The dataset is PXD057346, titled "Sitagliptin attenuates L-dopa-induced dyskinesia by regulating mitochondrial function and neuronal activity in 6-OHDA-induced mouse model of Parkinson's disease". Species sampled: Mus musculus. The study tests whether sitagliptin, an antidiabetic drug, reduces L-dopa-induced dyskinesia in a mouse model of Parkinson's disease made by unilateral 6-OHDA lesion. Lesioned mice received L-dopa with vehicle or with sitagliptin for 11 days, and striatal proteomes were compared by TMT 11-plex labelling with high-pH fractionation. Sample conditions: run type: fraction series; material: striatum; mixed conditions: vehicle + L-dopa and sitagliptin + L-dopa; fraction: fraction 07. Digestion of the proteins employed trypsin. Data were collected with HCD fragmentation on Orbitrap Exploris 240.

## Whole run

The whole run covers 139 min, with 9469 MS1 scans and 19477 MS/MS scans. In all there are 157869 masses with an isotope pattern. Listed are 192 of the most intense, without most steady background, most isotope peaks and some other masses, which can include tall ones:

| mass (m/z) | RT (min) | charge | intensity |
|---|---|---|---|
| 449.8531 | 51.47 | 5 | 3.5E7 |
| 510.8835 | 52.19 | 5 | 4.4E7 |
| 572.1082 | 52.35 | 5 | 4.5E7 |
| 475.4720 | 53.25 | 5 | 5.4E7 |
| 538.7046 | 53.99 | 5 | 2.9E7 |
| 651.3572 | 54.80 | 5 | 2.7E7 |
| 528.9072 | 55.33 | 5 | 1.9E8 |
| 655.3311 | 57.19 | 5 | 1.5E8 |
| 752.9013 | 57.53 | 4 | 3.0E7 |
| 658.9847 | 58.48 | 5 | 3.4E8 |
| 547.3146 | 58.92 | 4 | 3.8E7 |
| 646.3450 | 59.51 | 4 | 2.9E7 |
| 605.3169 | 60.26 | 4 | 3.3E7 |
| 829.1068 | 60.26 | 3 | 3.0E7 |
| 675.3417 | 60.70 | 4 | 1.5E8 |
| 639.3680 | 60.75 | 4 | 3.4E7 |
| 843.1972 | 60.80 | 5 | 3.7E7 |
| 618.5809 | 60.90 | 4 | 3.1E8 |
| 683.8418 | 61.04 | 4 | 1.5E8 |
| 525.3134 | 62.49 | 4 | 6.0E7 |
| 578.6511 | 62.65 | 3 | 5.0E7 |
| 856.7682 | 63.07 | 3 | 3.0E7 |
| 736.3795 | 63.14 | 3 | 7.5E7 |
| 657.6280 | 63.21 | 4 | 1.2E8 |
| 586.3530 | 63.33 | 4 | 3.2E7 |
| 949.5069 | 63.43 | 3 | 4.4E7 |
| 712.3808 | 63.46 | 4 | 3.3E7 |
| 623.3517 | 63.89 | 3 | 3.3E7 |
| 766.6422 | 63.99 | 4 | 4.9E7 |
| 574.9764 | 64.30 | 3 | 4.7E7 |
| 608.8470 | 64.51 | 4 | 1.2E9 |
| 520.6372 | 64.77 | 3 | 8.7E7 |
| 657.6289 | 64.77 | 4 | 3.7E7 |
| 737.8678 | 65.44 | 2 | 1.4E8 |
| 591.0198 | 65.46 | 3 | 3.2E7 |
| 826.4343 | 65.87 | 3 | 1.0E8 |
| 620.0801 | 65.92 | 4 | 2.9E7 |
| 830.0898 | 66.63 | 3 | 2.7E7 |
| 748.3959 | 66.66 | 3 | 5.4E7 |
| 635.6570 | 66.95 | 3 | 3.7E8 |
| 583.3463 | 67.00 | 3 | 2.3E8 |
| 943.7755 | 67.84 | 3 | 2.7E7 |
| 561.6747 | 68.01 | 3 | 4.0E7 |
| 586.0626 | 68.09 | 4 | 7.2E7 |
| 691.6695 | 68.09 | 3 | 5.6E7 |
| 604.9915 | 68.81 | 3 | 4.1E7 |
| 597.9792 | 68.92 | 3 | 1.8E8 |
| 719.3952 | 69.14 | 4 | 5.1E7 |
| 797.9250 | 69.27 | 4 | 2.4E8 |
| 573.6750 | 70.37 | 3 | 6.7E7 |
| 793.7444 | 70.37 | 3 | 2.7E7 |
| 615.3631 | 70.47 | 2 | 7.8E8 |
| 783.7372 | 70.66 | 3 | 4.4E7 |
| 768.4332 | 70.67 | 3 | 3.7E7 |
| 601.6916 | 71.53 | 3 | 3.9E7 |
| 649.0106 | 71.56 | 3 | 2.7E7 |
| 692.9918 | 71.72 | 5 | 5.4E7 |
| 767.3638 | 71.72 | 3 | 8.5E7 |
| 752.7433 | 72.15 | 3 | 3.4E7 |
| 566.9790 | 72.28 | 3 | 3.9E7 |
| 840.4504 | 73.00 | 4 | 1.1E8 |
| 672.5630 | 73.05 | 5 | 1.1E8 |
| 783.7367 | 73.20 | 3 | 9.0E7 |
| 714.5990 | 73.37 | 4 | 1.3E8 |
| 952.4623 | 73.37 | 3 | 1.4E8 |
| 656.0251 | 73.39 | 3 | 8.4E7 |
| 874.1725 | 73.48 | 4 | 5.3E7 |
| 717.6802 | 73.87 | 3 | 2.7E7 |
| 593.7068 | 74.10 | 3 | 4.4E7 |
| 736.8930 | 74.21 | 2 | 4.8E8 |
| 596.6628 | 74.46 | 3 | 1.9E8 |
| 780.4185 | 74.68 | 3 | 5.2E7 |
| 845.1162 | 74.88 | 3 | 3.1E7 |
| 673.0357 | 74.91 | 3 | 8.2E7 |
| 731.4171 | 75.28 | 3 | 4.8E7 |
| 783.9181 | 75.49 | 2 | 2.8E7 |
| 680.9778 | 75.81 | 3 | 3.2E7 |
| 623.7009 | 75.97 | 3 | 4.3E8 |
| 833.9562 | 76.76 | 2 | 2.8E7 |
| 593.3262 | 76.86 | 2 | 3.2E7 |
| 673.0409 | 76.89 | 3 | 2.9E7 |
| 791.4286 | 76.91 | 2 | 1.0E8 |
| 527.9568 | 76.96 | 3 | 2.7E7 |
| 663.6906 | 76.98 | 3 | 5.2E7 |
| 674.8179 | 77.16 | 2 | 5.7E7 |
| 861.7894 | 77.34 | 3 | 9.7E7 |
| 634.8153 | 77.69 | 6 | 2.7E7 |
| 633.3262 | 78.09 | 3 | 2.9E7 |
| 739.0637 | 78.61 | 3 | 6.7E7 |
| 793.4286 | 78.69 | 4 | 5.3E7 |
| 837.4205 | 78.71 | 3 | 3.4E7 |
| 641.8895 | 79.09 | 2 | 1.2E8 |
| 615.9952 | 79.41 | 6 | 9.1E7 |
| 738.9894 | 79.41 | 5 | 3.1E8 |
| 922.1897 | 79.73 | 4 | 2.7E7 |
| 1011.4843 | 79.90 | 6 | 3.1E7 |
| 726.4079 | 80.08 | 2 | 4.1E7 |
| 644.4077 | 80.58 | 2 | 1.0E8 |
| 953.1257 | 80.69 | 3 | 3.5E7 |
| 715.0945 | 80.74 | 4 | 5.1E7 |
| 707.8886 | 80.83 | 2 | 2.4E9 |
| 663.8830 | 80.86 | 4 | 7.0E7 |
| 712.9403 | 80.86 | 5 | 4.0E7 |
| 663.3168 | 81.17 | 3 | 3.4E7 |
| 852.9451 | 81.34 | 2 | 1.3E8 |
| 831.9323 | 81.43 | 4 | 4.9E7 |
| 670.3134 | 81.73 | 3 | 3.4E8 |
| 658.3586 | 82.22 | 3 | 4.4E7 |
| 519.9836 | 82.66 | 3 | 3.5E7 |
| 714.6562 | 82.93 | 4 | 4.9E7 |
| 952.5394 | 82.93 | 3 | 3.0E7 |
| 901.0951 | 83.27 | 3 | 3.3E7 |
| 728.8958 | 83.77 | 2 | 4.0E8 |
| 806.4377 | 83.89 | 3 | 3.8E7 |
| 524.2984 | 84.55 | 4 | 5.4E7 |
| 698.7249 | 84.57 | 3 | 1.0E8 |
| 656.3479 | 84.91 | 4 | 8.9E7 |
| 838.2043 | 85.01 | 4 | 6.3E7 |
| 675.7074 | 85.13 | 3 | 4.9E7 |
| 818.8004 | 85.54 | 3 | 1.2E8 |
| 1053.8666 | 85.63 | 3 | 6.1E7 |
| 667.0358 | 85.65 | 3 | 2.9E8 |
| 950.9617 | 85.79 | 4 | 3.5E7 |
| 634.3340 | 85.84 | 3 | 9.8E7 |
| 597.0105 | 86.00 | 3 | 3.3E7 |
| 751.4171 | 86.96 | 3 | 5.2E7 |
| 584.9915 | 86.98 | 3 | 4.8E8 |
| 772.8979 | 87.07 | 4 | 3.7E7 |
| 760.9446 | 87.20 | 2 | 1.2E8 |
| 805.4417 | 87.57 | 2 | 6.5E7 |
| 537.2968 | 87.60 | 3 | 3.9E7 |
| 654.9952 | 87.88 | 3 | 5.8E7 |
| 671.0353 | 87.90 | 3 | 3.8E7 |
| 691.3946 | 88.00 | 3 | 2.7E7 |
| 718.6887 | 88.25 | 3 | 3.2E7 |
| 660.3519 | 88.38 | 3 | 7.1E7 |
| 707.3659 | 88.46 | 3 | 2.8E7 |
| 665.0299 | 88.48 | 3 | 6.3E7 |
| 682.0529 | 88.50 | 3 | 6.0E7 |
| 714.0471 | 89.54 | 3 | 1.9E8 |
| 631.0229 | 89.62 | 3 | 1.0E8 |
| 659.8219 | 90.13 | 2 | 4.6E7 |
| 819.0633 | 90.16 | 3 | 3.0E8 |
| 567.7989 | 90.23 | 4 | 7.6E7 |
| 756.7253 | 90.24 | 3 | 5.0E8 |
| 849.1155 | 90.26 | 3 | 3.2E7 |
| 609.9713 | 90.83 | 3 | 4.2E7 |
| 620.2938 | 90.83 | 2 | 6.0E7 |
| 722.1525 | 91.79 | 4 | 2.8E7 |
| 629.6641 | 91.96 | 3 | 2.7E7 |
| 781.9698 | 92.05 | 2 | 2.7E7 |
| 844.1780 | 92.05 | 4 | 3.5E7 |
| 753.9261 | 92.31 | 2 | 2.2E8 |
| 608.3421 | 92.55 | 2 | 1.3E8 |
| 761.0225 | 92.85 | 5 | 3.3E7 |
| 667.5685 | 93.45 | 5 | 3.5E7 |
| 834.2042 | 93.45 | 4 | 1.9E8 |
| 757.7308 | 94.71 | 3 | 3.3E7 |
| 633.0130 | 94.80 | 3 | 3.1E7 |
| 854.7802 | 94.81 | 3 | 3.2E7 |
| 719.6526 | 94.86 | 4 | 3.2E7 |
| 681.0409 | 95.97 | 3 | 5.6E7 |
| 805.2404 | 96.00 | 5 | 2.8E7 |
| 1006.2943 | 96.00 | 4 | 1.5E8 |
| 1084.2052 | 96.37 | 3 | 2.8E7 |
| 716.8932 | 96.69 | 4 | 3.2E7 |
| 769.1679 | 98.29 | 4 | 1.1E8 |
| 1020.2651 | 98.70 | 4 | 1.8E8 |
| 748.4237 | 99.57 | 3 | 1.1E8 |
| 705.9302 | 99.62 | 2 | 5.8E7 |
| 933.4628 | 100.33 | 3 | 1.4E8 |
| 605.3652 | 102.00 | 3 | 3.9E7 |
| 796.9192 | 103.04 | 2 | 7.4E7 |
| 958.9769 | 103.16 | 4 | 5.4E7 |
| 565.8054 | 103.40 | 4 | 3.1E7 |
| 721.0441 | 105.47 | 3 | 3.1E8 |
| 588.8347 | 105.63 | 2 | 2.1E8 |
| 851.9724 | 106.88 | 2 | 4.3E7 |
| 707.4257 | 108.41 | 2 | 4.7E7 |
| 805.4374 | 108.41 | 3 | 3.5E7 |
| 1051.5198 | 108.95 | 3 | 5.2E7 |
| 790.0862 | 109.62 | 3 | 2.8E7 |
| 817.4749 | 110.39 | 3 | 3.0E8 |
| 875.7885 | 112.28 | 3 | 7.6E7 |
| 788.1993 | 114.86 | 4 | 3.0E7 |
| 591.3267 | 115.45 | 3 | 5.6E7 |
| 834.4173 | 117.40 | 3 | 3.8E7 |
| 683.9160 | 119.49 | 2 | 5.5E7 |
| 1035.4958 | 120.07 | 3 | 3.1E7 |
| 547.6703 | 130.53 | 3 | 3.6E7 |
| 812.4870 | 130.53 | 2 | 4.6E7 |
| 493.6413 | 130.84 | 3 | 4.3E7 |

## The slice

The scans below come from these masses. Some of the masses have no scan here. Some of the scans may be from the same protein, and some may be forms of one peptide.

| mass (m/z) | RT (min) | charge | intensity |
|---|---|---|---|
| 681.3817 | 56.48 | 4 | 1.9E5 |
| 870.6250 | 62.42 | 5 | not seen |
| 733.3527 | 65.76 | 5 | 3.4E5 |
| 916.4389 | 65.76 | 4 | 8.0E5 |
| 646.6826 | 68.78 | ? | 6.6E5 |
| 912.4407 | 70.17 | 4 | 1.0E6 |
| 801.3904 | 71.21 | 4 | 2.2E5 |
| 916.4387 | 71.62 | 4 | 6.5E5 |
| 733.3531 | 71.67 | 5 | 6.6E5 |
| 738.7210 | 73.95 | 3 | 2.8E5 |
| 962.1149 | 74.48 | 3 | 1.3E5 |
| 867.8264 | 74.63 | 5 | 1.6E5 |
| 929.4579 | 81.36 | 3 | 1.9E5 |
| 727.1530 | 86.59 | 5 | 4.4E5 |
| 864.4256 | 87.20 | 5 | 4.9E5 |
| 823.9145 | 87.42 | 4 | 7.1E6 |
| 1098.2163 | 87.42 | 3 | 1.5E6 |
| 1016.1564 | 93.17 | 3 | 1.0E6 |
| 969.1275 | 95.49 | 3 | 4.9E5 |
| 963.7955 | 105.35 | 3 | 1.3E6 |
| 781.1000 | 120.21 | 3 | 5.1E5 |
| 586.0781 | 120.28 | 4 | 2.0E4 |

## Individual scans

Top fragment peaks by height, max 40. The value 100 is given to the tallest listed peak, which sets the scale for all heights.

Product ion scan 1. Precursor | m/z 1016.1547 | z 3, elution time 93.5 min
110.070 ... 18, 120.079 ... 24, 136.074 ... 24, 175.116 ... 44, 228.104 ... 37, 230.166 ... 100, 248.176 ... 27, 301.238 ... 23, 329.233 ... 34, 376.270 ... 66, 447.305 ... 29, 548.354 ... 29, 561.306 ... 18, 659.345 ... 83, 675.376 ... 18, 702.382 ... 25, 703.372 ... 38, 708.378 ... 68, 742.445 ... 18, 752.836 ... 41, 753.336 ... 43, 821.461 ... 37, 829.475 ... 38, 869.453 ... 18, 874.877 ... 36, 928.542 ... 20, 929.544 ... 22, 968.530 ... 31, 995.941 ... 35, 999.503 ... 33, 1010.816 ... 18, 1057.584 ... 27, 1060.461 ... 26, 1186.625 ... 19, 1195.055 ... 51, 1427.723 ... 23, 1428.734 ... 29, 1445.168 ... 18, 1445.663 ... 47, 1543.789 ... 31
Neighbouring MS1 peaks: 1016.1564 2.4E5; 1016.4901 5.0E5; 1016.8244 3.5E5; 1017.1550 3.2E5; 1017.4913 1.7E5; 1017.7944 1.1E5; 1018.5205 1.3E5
What each peak is: y1 (175.116); y7 (742.445); y8 (829.475); y9 (928.542); y10 (1057.584); y11 (1186.625); b1 (329.233); b4 (659.345); b11++ (752.836); b6-NH3 (869.453); a1 (301.238); cleaved tag (230.166); b11++ 13C (753.336); y9 13C (929.544)
Best hit: (tmt)-VTNDARENEMDENLEQ(deam)VSGIIGNLR [75%]; (tmt)-VTNDARENEMDEN(deam)LEQVSGIIGNLR [10%]
Localization is not certain.
Protein: Synaptosomal-associated protein 25 (Snap25, P60879)

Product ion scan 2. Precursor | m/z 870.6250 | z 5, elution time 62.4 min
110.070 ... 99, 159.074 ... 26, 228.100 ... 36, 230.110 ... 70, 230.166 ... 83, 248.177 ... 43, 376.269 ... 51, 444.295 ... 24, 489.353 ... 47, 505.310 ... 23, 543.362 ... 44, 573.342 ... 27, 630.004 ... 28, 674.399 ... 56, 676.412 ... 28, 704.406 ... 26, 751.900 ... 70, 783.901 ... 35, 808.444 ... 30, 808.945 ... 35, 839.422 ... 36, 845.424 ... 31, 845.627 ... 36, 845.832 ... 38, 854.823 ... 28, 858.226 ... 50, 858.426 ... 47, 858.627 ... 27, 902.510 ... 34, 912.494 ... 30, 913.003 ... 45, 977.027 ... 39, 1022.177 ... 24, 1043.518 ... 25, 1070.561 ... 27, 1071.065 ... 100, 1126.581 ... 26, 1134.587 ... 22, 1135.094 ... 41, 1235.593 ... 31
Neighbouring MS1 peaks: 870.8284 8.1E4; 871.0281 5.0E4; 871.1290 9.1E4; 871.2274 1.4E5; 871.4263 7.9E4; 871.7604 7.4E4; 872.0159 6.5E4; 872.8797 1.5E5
What each peak is: y1 (376.269); y2 (505.310); y9++ (783.901); b2 (444.295); b3 (543.362); b4 (674.399); b6 (902.510); b16++ (1043.518); y9-CH4SO++ (751.900); immonium H (110.070); cleaved tag (230.166)
Best hit: (tmt)-TLVMLDEQGEQLDRVEEGM(ox)NHINQDM(ox)K(tmt)EAEK(tmt) [90%]
Protein: a variant or close relative of Synaptosomal-associated protein 25 (Snap25, P60879)

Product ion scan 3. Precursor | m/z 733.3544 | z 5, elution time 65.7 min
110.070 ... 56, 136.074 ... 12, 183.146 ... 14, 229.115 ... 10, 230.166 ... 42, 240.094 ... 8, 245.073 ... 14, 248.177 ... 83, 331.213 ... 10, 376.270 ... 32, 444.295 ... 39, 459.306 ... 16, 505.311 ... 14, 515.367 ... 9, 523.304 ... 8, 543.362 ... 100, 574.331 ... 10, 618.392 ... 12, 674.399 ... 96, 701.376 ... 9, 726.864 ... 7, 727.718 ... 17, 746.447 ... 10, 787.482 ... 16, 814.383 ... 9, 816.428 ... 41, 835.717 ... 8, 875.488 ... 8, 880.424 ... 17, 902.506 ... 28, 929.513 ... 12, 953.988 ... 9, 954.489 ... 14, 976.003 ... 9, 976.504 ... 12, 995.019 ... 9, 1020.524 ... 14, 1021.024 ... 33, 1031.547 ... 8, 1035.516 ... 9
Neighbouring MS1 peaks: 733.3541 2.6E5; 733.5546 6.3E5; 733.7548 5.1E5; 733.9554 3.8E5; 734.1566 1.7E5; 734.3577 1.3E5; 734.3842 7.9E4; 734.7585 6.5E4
Against scan 2, this peptide measures about 686.35 Da lighter. Shared peaks include scan 2's b2, b3, b4, b6 and y1.
What each peak is: y1 (376.270); y2 (523.304); y5 (880.424); b1 (331.213); b2 (444.295); b3 (543.362); b4 (674.399); b5 (787.482); b6 (902.506); b7 (1031.547); y2-CH4SO (459.306); y3-CH4SO (574.331); y5-CH4SO (816.428); y6-CH4SO (929.513); a3 (515.367); int(LD) (229.115); int(DE) (245.073); immonium H (110.070); cleaved tag (230.166)
Best hit: (tmt)-TLVMLDEQGEQLDRVEEGM(ox)NHINQDM(ox)K(tmt) [90%]
Protein: a variant or close relative of Synaptosomal-associated protein 25 (Snap25, P60879)

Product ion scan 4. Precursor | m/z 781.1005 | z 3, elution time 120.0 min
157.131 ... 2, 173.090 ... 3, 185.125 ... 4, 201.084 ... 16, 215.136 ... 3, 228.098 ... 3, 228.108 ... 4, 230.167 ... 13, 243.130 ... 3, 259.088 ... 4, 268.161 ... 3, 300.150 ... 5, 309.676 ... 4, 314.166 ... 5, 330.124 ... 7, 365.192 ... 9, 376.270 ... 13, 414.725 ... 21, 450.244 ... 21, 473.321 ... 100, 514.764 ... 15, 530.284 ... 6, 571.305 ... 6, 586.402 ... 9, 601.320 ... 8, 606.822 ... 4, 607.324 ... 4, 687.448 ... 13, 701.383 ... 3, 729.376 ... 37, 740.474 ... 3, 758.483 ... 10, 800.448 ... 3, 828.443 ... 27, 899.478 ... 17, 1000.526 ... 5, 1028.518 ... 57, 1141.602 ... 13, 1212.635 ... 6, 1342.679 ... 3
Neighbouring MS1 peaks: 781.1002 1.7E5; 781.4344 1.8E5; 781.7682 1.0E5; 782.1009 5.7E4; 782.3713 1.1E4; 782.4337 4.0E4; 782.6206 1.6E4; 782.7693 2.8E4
What each peak is: y1 (376.270); y2 (473.321); y3 (586.402); y4 (687.448); y5 (758.483); b2 (530.284); b3 (601.320); b4 (729.376); b5 (828.443); b6 (899.478); b7 (1028.518); b8 (1141.602); b9 (1212.635); y5-H2O (740.474); a4 (701.383); a5 (800.448); a7 (1000.526); int(IA-CO) (157.131); int(AT) (173.090); int(IA) (185.125); int(AE) (201.084); int(TL) (215.136); int(EI) (243.130); int(EE) (259.088); int(VAE) (300.150); int(AEI) (314.166); int(AEE) (330.124); cleaved tag (230.167)
Best hit: (tmt)-WNAQVAEIAEELATLPK(tmt) [99%]
Protein: Cytoplasmic dynein 2 heavy chain 1 (Dync2h1, Q45VK7)

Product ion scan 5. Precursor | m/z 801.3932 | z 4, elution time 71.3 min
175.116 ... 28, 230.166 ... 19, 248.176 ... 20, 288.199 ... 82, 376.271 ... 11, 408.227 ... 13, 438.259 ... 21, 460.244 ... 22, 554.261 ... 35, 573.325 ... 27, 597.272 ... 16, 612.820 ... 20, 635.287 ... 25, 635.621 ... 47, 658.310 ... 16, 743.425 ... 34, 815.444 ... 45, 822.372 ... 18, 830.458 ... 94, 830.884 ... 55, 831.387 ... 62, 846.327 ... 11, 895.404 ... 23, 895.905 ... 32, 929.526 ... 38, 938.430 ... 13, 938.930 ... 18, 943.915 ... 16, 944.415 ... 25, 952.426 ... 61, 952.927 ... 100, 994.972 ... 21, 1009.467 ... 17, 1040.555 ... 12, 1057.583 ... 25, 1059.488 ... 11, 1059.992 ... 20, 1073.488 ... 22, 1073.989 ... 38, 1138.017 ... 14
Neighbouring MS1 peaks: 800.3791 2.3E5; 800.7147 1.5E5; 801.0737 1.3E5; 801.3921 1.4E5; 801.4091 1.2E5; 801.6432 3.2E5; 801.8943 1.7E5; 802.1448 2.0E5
What each peak is: y1 (175.116); y2 (288.199); y4 (460.244); y5 (573.325); y7 (743.425); y8 (830.458); y9 (929.526); y10 (1057.583); b5 (815.444); b5++ (408.227); b12++ (830.884); b12+++ (554.261); b13++ (895.404); b13+++ (597.272); b14++ (952.426); b14+++ (635.287); b16++ (1073.488); y10-NH3 (1040.555); b12-NH3++ (822.372); b14-NH3++ (943.915); cleaved tag (230.166); b14+++ 13C (635.621); b12++ 13C (831.387); b13++ 13C (895.905); b14-NH3++ 13C (944.415); b14++ 13C (952.927); b16++ 13C (1073.989)
Best hit: (tmt)-RVTNDARENEMDENLEQVSGIIGN(deam)LR [90%]
Protein: Synaptosomal-associated protein 25 (Snap25, P60879)

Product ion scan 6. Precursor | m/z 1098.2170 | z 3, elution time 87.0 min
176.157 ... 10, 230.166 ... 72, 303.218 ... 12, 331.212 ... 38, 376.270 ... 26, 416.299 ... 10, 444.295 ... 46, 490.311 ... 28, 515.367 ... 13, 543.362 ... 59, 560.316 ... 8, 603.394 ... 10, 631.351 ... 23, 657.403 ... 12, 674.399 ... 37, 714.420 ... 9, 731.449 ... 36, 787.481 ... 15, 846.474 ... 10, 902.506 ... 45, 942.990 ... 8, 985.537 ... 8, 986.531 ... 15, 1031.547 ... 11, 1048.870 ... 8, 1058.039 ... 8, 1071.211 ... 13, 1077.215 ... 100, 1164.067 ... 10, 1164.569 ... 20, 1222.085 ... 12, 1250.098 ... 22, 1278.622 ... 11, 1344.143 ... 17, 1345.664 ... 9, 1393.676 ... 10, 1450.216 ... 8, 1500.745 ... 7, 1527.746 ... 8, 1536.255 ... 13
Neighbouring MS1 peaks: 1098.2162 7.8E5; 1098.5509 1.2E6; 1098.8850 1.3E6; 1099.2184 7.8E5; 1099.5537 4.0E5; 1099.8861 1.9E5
What each peak is: y1 (376.270); y2 (490.311); y3 (603.394); y4 (731.449); y5 (846.474); b1 (331.212); b2 (444.295); b3 (543.362); b4 (674.399); b5 (787.481); b6 (902.506); b7 (1031.547); b10 (1345.664); y4-NH3 (714.420); y7-CH4SO (986.531); a1 (303.218); a2 (416.299); a3 (515.367); cleaved tag (230.166)
Best hit: (tmt)-TLVMLDEQGEQLERIEEGM(ox)DQINK(tmt) [99%]
Protein: Synaptosomal-associated protein 25 (Snap25, P60879)

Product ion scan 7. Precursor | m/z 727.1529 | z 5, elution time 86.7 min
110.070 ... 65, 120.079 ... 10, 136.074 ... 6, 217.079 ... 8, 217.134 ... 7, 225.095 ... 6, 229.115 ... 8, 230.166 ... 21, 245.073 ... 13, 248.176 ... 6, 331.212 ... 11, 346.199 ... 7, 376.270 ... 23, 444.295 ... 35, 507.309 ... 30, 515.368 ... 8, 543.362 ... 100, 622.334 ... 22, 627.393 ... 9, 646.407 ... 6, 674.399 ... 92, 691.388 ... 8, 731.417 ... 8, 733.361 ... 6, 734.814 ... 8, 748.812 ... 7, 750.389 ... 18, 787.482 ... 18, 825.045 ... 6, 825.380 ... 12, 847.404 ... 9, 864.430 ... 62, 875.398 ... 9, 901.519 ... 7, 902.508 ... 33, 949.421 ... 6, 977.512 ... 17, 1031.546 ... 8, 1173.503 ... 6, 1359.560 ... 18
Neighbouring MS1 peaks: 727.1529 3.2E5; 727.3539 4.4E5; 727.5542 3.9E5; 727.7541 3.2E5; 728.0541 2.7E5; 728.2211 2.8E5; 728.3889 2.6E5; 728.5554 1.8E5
What each peak is: y1 (376.270); y2 (507.309); y3 (622.334); y4 (750.389); y5 (864.430); y6 (977.512); y19+++ (825.045); b1 (331.212); b2 (444.295); b3 (543.362); b4 (674.399); b5 (787.482); b6 (902.508); b7 (1031.546); y4-NH3 (733.361); y5-NH3 (847.404); a3 (515.368); a4 (646.407); int(DE-CO) (217.079); int(LD) (229.115); int(DE) (245.073); immonium H (110.070); cleaved tag (230.166); y19+++ 13C (825.380)
Best hit: (tmt)-TLVMLDEQGEQLDRVEEGMN(deam)HINQDMK(tmt) [45%]; (tmt)-TLVMLDEQGEQLDRVEEGMNHINQDMK(tmt) isolated at M+1 [20%]; (tmt)-TLVMLDEQGEQ(deam)LDRVEEGMNHINQDMK(tmt) [10%]; (tmt)-TLVMLDEQ(deam)GEQLDRVEEGMNHINQDMK(tmt) [10%]
Protein: a variant or close relative of Synaptosomal-associated protein 25 (Snap25, P60879)

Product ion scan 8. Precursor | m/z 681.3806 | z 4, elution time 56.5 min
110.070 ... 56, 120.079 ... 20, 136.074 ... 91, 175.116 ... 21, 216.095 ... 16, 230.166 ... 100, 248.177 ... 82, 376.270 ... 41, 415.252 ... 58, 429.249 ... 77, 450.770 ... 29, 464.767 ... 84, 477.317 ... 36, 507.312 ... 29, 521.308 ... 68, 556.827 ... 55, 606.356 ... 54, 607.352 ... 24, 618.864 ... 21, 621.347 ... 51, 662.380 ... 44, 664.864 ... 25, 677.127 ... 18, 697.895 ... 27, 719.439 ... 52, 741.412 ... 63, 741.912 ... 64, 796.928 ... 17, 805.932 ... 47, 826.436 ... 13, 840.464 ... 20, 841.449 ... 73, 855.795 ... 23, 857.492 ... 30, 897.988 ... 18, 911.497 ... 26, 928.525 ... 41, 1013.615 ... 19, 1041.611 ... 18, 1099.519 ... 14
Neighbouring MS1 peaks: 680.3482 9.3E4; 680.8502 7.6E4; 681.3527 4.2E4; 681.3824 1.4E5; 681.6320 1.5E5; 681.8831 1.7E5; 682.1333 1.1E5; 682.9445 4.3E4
What each peak is: y1 (376.270); y2 (477.317); y3 (606.356); y4 (719.439); y6++ (618.864); y7++ (662.380); y8++ (697.895); y9++ (741.412); y10++ (805.932); y11++ (841.449); y12++ (897.988); b5 (857.492); b5++ (429.249); b6 (928.525); b6++ (464.767); b7 (1041.611); b7++ (521.308); b8++ (556.827); b9++ (621.347); b10++ (664.864); y10-H2O++ (796.928); b5-NH3 (840.464); b6-NH3 (911.497); a7 (1013.615); parent-NH3++++ (677.127); cleaved tag (230.166); y9++ 13C (741.912)
Best hit: (tmt)-RLTQEALAESASC(cam)K(tmt)LETK(tmt) [99%]
Protein: Protein FAM184B (Fam184b, Q0KK56)

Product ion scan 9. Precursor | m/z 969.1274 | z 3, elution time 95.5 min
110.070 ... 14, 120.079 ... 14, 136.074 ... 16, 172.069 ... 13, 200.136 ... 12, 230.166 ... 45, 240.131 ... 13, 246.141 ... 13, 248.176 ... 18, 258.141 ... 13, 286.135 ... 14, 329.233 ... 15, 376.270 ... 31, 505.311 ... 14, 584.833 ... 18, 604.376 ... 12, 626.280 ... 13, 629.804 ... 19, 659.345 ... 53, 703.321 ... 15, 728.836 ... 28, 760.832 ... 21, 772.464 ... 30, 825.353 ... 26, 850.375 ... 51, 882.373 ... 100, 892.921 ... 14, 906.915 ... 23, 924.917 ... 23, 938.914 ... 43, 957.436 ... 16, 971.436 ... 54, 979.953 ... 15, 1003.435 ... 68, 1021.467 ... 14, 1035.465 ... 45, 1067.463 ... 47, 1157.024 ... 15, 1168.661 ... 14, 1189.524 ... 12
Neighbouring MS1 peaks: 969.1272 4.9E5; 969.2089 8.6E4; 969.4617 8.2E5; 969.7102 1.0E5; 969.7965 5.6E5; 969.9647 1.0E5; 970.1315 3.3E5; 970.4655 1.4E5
What each peak is: y2 (246.141); b1 (329.233); b4 (659.345); b9++ (629.804); b10++ (703.321); b11++ (760.832); b12++ (825.353); b13++ (882.373); b14++ (938.914); b15++ (1003.435); b16++ (1067.463); y3-NH3 (286.135); int(GN) (172.069); int(SGI-H2O) (240.131); int(SGI) (258.141); cleaved tag (230.166)
Best hit: (tmt)-VTNDARENEM(ox)DENLEQVSGIIGNL [90%]
Protein: Synaptosomal-associated protein 25 (Snap25, P60879)

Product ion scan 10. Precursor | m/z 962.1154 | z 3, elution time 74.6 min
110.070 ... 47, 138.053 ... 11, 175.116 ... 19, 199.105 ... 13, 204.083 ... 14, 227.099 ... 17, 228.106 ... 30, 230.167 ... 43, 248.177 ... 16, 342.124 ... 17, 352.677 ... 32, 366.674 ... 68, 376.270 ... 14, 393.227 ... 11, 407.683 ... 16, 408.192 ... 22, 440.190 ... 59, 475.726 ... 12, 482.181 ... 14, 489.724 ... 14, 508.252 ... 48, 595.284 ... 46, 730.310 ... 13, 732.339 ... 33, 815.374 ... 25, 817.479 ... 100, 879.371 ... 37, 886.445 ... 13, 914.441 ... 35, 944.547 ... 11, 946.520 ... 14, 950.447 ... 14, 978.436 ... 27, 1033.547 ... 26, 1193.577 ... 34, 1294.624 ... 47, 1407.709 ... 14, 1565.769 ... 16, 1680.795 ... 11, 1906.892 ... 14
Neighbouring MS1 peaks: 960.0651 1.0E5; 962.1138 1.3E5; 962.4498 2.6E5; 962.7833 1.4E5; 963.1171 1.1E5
What each peak is: y1 (175.116); y7 (817.479); y8 (946.520); y9 (1033.547); y10 (1193.577); y11 (1294.624); y12 (1407.709); y14 (1565.769); y15 (1680.795); y17 (1906.892); b1 (393.227); b2 (508.252); b3 (595.284); b4 (732.339); b4++ (366.674); b5 (879.371); b5++ (440.190); b6 (978.436); b6++ (489.724); b5-CH4SO (815.374); b6-CH4SO (914.441); b11-H2O++ (730.310); a6 (950.447); int(PE-CO) (199.105); int(PE) (227.099); int(PED) (342.124); immonium H (110.070); cleaved tag (230.167)
Best hit: (tmt)-YN(deam)SHM(ox)VPEDGTLTC(cam)SEPGIYVLR [99%]
Protein: SEC14-like protein 2 (Sec14l2, Q99J08)

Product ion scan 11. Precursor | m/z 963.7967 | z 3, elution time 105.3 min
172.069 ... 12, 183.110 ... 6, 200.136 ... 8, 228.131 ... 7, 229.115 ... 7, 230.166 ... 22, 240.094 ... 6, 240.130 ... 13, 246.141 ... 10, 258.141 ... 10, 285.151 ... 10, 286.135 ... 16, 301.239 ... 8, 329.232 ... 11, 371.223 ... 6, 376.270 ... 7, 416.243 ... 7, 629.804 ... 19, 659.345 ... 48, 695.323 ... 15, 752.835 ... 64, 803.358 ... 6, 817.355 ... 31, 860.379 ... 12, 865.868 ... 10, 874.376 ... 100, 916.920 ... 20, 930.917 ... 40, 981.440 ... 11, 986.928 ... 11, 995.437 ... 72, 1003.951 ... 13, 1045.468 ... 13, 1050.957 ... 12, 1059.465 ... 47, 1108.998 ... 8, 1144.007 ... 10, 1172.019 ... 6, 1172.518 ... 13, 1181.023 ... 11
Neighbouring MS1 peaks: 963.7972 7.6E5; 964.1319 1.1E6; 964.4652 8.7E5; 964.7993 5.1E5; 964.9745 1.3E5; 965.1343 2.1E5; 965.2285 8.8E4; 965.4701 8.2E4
Compared with scan 9, this peptide measures about 15.99 Da lighter. Recurring here: scan 9's b1, b4, b9++ and y2. Moved by the same mass, divided by the ion's charge: that scan's b10++ to 695.323, b11++ to 752.835, b12++ to 817.355, b13++ to 874.376, b14++ to 930.917.
What each peak is: y2 (246.141); y4 (416.243); b1 (329.232); b4 (659.345); b9++ (629.804); b10++ (695.323); b11++ (752.835); b12++ (817.355); b13++ (874.376); b14++ (930.917); b15++ (995.437); b16++ (1059.465); b17++ (1108.998); b19++ (1181.023); y2-H2O (228.131); y2-NH3 (229.115); y3-H2O (285.151); y3-NH3 (286.135); b13-NH3++ (865.868); b15-NH3++ (986.928); b16-NH3++ (1050.957); b18-NH3++ (1144.007); b19-H2O++ (1172.019); b19-NH3++ (1172.518); a1 (301.239); int(GN) (172.069); int(SGI-H2O) (240.130); int(SGI) (258.141); int(SGII) (371.223); cleaved tag (230.166)
Best hit: (tmt)-VTNDARENEMDENLEQVSGIIGNL [99%]
Protein: Synaptosomal-associated protein 25 (Snap25, P60879)

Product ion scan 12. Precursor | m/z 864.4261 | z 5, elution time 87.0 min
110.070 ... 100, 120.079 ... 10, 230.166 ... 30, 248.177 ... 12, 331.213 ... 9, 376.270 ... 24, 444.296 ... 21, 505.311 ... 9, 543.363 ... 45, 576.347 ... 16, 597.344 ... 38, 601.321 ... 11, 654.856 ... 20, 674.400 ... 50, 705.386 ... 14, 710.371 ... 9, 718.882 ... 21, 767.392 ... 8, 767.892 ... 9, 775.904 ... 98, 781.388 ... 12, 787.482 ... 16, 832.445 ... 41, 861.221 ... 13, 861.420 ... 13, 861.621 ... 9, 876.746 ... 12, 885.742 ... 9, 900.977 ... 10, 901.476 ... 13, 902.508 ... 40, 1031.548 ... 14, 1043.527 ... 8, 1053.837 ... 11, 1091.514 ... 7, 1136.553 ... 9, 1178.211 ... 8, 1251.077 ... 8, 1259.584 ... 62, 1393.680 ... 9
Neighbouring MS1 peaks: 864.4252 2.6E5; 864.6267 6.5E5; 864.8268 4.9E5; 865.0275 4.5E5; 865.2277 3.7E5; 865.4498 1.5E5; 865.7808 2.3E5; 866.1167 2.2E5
Against scan 2, the neutral mass is about 30.99 Da lighter. The peaks in common include scan 2's b2, b3, b4, b6, b16++, y1 and y2.
What each peak is: y1 (376.270); y2 (505.311); y3 (576.347); y4 (705.386); y6++ (597.344); y7++ (654.856); y8++ (718.882); y9++ (775.904); y10++ (832.445); y11++ (900.977); y23+++ (1053.837); b1 (331.213); b2 (444.296); b3 (543.363); b4 (674.400); b5 (787.482); b6 (902.508); b7 (1031.548); b16++ (1043.527); b18++ (1136.553); b20++ (1259.584); b21+++ (885.742); y8-NH3++ (710.371); y9-NH3++ (767.392); b20-NH3++ (1251.077); immonium H (110.070); cleaved tag (230.166); y9-NH3++ 13C (767.892); y11++ 13C (901.476)
Best hit: (tmt)-TLVMLDEQGEQLDRVEEGMN(deam)HINQDMK(tmt)EAEK(tmt) [85%]
Protein: a variant or close relative of Synaptosomal-associated protein 25 (Snap25, P60879)

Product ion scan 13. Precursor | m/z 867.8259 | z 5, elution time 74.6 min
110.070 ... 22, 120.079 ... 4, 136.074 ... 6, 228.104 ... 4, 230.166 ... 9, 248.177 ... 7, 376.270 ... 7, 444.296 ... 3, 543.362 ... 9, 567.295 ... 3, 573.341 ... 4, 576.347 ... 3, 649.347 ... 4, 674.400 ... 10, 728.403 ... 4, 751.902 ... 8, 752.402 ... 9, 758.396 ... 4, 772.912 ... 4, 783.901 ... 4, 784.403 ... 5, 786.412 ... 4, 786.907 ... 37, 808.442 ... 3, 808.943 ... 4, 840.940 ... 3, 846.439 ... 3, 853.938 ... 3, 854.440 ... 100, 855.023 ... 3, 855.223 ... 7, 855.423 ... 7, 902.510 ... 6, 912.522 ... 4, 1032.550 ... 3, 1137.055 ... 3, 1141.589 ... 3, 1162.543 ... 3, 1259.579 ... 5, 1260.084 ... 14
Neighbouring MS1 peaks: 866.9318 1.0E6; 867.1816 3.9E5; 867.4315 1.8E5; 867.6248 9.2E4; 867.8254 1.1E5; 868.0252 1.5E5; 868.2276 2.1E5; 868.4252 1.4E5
What each peak is: y1 (376.270); y3 (576.347); y9++ (783.901); b2 (444.296); b3 (543.362); b4 (674.400); b6 (902.510); b20++ (1259.579); y9-CH4SO++ (751.902); b8-H2O (1141.589); immonium H (110.070); cleaved tag (230.166); y9-CH4SO++ 13C (752.402); y9++ 13C (784.403); b20++ 13C (1260.084)
Best hit: (tmt)-TLVMLDEQGEQLDRVEEGMN(deam)HINQDM(ox)K(tmt)EAEK(tmt) isolated at M+1 [50%]; (tmt)-TLVMLDEQGEQ(deam)LDRVEEGMNHINQDM(ox)K(tmt)EAEK(tmt) isolated at M+1 [30%]
Protein: a variant or close relative of Synaptosomal-associated protein 25 (Snap25, P60879), if the peptide is right

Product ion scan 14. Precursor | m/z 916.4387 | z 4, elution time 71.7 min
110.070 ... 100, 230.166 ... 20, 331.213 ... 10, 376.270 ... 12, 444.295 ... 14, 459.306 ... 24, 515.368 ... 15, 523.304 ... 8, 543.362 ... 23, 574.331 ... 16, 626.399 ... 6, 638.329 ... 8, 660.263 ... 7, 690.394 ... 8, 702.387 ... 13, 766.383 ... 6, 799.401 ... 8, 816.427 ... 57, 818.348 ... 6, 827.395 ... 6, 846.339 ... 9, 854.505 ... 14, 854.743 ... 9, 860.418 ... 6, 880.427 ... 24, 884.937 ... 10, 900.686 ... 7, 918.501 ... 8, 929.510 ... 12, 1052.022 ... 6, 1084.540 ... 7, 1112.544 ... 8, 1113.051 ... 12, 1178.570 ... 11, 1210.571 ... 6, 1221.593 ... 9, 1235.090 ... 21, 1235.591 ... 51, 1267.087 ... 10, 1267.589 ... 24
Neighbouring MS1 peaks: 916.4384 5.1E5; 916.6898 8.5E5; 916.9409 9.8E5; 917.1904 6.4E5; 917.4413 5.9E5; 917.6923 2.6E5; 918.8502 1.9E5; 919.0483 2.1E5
The same neutral mass as scan 3, in a different charge state, but 6 min later. A modification may sit on another residue here, which would move the fragments between the two sites. Shared peaks include scan 3's b1, b2, b3, y1, y2 and y5.
What each peak is: y1 (376.270); y2 (523.304); y3 (638.329); y4 (766.383); y5 (880.427); b1 (331.213); b2 (444.295); b3 (543.362); b4 (690.394); b6 (918.501); b20++ (1267.087); y2-CH4SO (459.306); y3-CH4SO (574.331); y4-CH4SO (702.387); y5-CH4SO (816.427); y6-CH4SO (929.510); b4-CH4SO (626.399); b6-CH4SO (854.505); a3 (515.368); immonium H (110.070); cleaved tag (230.166); b20++ 13C (1267.589)
Best hit: (tmt)-TLVM(ox)LDEQGEQLDRVEEGMNHINQDM(ox)K(tmt) [90%]
Protein: a variant or close relative of Synaptosomal-associated protein 25 (Snap25, P60879)

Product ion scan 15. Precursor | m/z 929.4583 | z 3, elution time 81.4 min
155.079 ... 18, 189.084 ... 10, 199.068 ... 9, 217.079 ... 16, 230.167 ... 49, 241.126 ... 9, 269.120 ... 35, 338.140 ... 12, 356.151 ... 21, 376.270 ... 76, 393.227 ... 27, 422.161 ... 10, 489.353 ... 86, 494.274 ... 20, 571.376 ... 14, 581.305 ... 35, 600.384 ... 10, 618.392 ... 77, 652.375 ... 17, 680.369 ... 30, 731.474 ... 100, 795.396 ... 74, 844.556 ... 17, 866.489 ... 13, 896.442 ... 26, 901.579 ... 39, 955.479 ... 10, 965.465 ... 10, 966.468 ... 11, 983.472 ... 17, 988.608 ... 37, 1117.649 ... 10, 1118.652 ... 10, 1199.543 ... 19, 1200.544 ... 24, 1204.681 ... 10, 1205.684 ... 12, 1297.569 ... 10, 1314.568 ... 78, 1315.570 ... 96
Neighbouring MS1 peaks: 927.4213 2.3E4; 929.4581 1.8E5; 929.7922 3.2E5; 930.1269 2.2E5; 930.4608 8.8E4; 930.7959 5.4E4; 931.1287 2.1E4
What each peak is: y1 (376.270); y2 (489.353); y3 (618.392); y4 (731.474); y5 (844.556); y6 (901.579); y7 (988.608); y8 (1117.649); y9 (1204.681); b1 (393.227); b2 (494.274); b3 (581.305); b4 (680.369); b5 (795.396); b6 (896.442); b7 (983.472); b9 (1199.543); b10 (1314.568); y3-H2O (600.384); b7-H2O (965.465); a4 (652.375); a7 (955.479); int(PG) (155.079); int(TS) (189.084); int(DT-H2O) (199.068); int(DT) (217.079); int(PGN) (269.120); int(PGNS) (356.151); cleaved tag (230.167); b7-H2O 13C (966.468); y8 13C (1118.652); b9 13C (1200.544); y9 13C (1205.684); b10 13C (1315.570)
Best hit: (tmt)-YTSVDTSSEDPGNSESGILELK(tmt) [99%]
Protein: Cytoplasmic dynein 2 heavy chain 1 (Dync2h1, Q45VK7)

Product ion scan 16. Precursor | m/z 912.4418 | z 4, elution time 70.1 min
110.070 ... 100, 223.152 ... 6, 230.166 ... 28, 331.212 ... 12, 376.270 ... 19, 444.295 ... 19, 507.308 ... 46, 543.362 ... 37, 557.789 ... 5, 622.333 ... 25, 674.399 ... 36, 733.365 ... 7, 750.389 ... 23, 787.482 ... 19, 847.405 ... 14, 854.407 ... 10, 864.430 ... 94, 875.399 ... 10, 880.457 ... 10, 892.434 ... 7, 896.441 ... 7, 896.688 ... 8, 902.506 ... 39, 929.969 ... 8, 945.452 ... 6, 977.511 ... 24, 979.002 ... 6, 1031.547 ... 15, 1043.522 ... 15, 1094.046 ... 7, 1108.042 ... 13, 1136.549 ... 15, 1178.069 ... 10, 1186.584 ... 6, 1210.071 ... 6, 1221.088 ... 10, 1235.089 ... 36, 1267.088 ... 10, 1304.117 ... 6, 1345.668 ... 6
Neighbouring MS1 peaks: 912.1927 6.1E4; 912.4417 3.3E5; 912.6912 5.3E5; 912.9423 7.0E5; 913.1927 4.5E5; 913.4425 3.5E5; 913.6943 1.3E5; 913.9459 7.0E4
Compared with scan 14, this peptide measures about 15.99 Da lighter. Shared peaks include scan 14's b1, b2, b3, b20++ and y1. Shifted by that mass: that scan's b4 to 674.399, b6 to 902.506, y2 to 507.308, y3 to 622.333, y4 to 750.389.
What each peak is: y1 (376.270); y2 (507.308); y3 (622.333); y4 (750.389); y5 (864.430); y6 (977.511); y7++ (557.789); b1 (331.212); b2 (444.295); b3 (543.362); b4 (674.399); b5 (787.482); b6 (902.506); b7 (1031.547); b10 (1345.668); b15++ (979.002); b16++ (1043.522); b17++ (1108.042); b18++ (1136.549); b19++ (1210.071); b20++ (1267.088); y4-NH3 (733.365); y5-NH3 (847.405); parent-CH4SO++++ (896.441); immonium H (110.070); cleaved tag (230.166); parent-CH4SO++++ 13C (896.688)
Best hit: (tmt)-TLVMLDEQGEQLDRVEEGM(ox)NHINQDMK(tmt) [99%]
Protein: a variant or close relative of Synaptosomal-associated protein 25 (Snap25, P60879)

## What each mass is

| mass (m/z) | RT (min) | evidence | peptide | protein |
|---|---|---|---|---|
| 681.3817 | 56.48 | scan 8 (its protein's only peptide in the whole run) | (tmt)-RLTQEALAESASC(cam)K(tmt)LETK(tmt) | Fam184b (rests on one peptide) |
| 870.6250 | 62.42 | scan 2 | (tmt)-TLVMLDEQGEQLDRVEEGM(ox)NHINQDM(ox)K(tmt)EAEK(tmt) | a variant or close relative of Snap25 |
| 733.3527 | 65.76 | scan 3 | (tmt)-TLVMLDEQGEQLDRVEEGM(ox)NHINQDM(ox)K(tmt) | a variant or close relative of Snap25 |
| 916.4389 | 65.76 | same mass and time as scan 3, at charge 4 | (tmt)-TLVMLDEQGEQLDRVEEGM(ox)NHINQDM(ox)K(tmt) | a variant or close relative of Snap25 |
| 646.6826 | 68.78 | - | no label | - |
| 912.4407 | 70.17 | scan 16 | (tmt)-TLVMLDEQGEQLDRVEEGM(ox)NHINQDMK(tmt) | a variant or close relative of Snap25 |
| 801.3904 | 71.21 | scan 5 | (tmt)-RVTNDARENEMDENLEQVSGIIGN(deam)LR | Snap25 |
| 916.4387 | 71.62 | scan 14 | (tmt)-TLVM(ox)LDEQGEQLDRVEEGMNHINQDM(ox)K(tmt) | a variant or close relative of Snap25 |
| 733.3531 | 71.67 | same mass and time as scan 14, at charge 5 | (tmt)-TLVM(ox)LDEQGEQLDRVEEGMNHINQDM(ox)K(tmt) | a variant or close relative of Snap25 |
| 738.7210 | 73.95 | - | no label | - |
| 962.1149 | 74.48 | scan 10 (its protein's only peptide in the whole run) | (tmt)-YN(deam)SHM(ox)VPEDGTLTC(cam)SEPGIYVLR | Sec14l2 (rests on one peptide) |
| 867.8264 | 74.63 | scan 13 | (tmt)-TLVMLDEQGEQLDRVEEGMN(deam)HINQDM(ox)K(tmt)EAEK(tmt) isolated at M+1 (only a guess) | a variant or close relative of Snap25, if the peptide is right |
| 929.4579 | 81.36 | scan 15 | (tmt)-YTSVDTSSEDPGNSESGILELK(tmt) | Dync2h1 |
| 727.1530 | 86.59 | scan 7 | (tmt)-TLVMLDEQGEQLDRVEEGMN(deam)HINQDMK(tmt) (modification uncertain) | a variant or close relative of Snap25 |
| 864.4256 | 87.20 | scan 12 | (tmt)-TLVMLDEQGEQLDRVEEGMN(deam)HINQDMK(tmt)EAEK(tmt) | a variant or close relative of Snap25 |
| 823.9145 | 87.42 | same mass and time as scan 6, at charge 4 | (tmt)-TLVMLDEQGEQLERIEEGM(ox)DQINK(tmt) | Snap25 |
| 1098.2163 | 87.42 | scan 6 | (tmt)-TLVMLDEQGEQLERIEEGM(ox)DQINK(tmt) | Snap25 |
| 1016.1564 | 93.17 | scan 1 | (tmt)-VTNDARENEMDENLEQ(deam)VSGIIGNLR (site uncertain) | Snap25 |
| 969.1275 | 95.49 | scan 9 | (tmt)-VTNDARENEM(ox)DENLEQVSGIIGNL | Snap25 |
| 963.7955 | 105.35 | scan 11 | (tmt)-VTNDARENEMDENLEQVSGIIGNL | Snap25 |
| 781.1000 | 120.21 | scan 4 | (tmt)-WNAQVAEIAEELATLPK(tmt) | Dync2h1 |
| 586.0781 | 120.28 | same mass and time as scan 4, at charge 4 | (tmt)-WNAQVAEIAEELATLPK(tmt) | Dync2h1 |

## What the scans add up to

- Scans 1, 2, 3, 5, 6, 7, 9, 11, 12, 14 and 16: 6 peptides of Synaptosomal-associated protein 25 (Snap25, P60879) or of its close relatives. Scan 13 may belong here too.
- Scans 4 and 15: 2 peptides of Cytoplasmic dynein 2 heavy chain 1 (Dync2h1, Q45VK7). These scans cover residues 1574-1595 and 3185-3201 of its 4306 residues.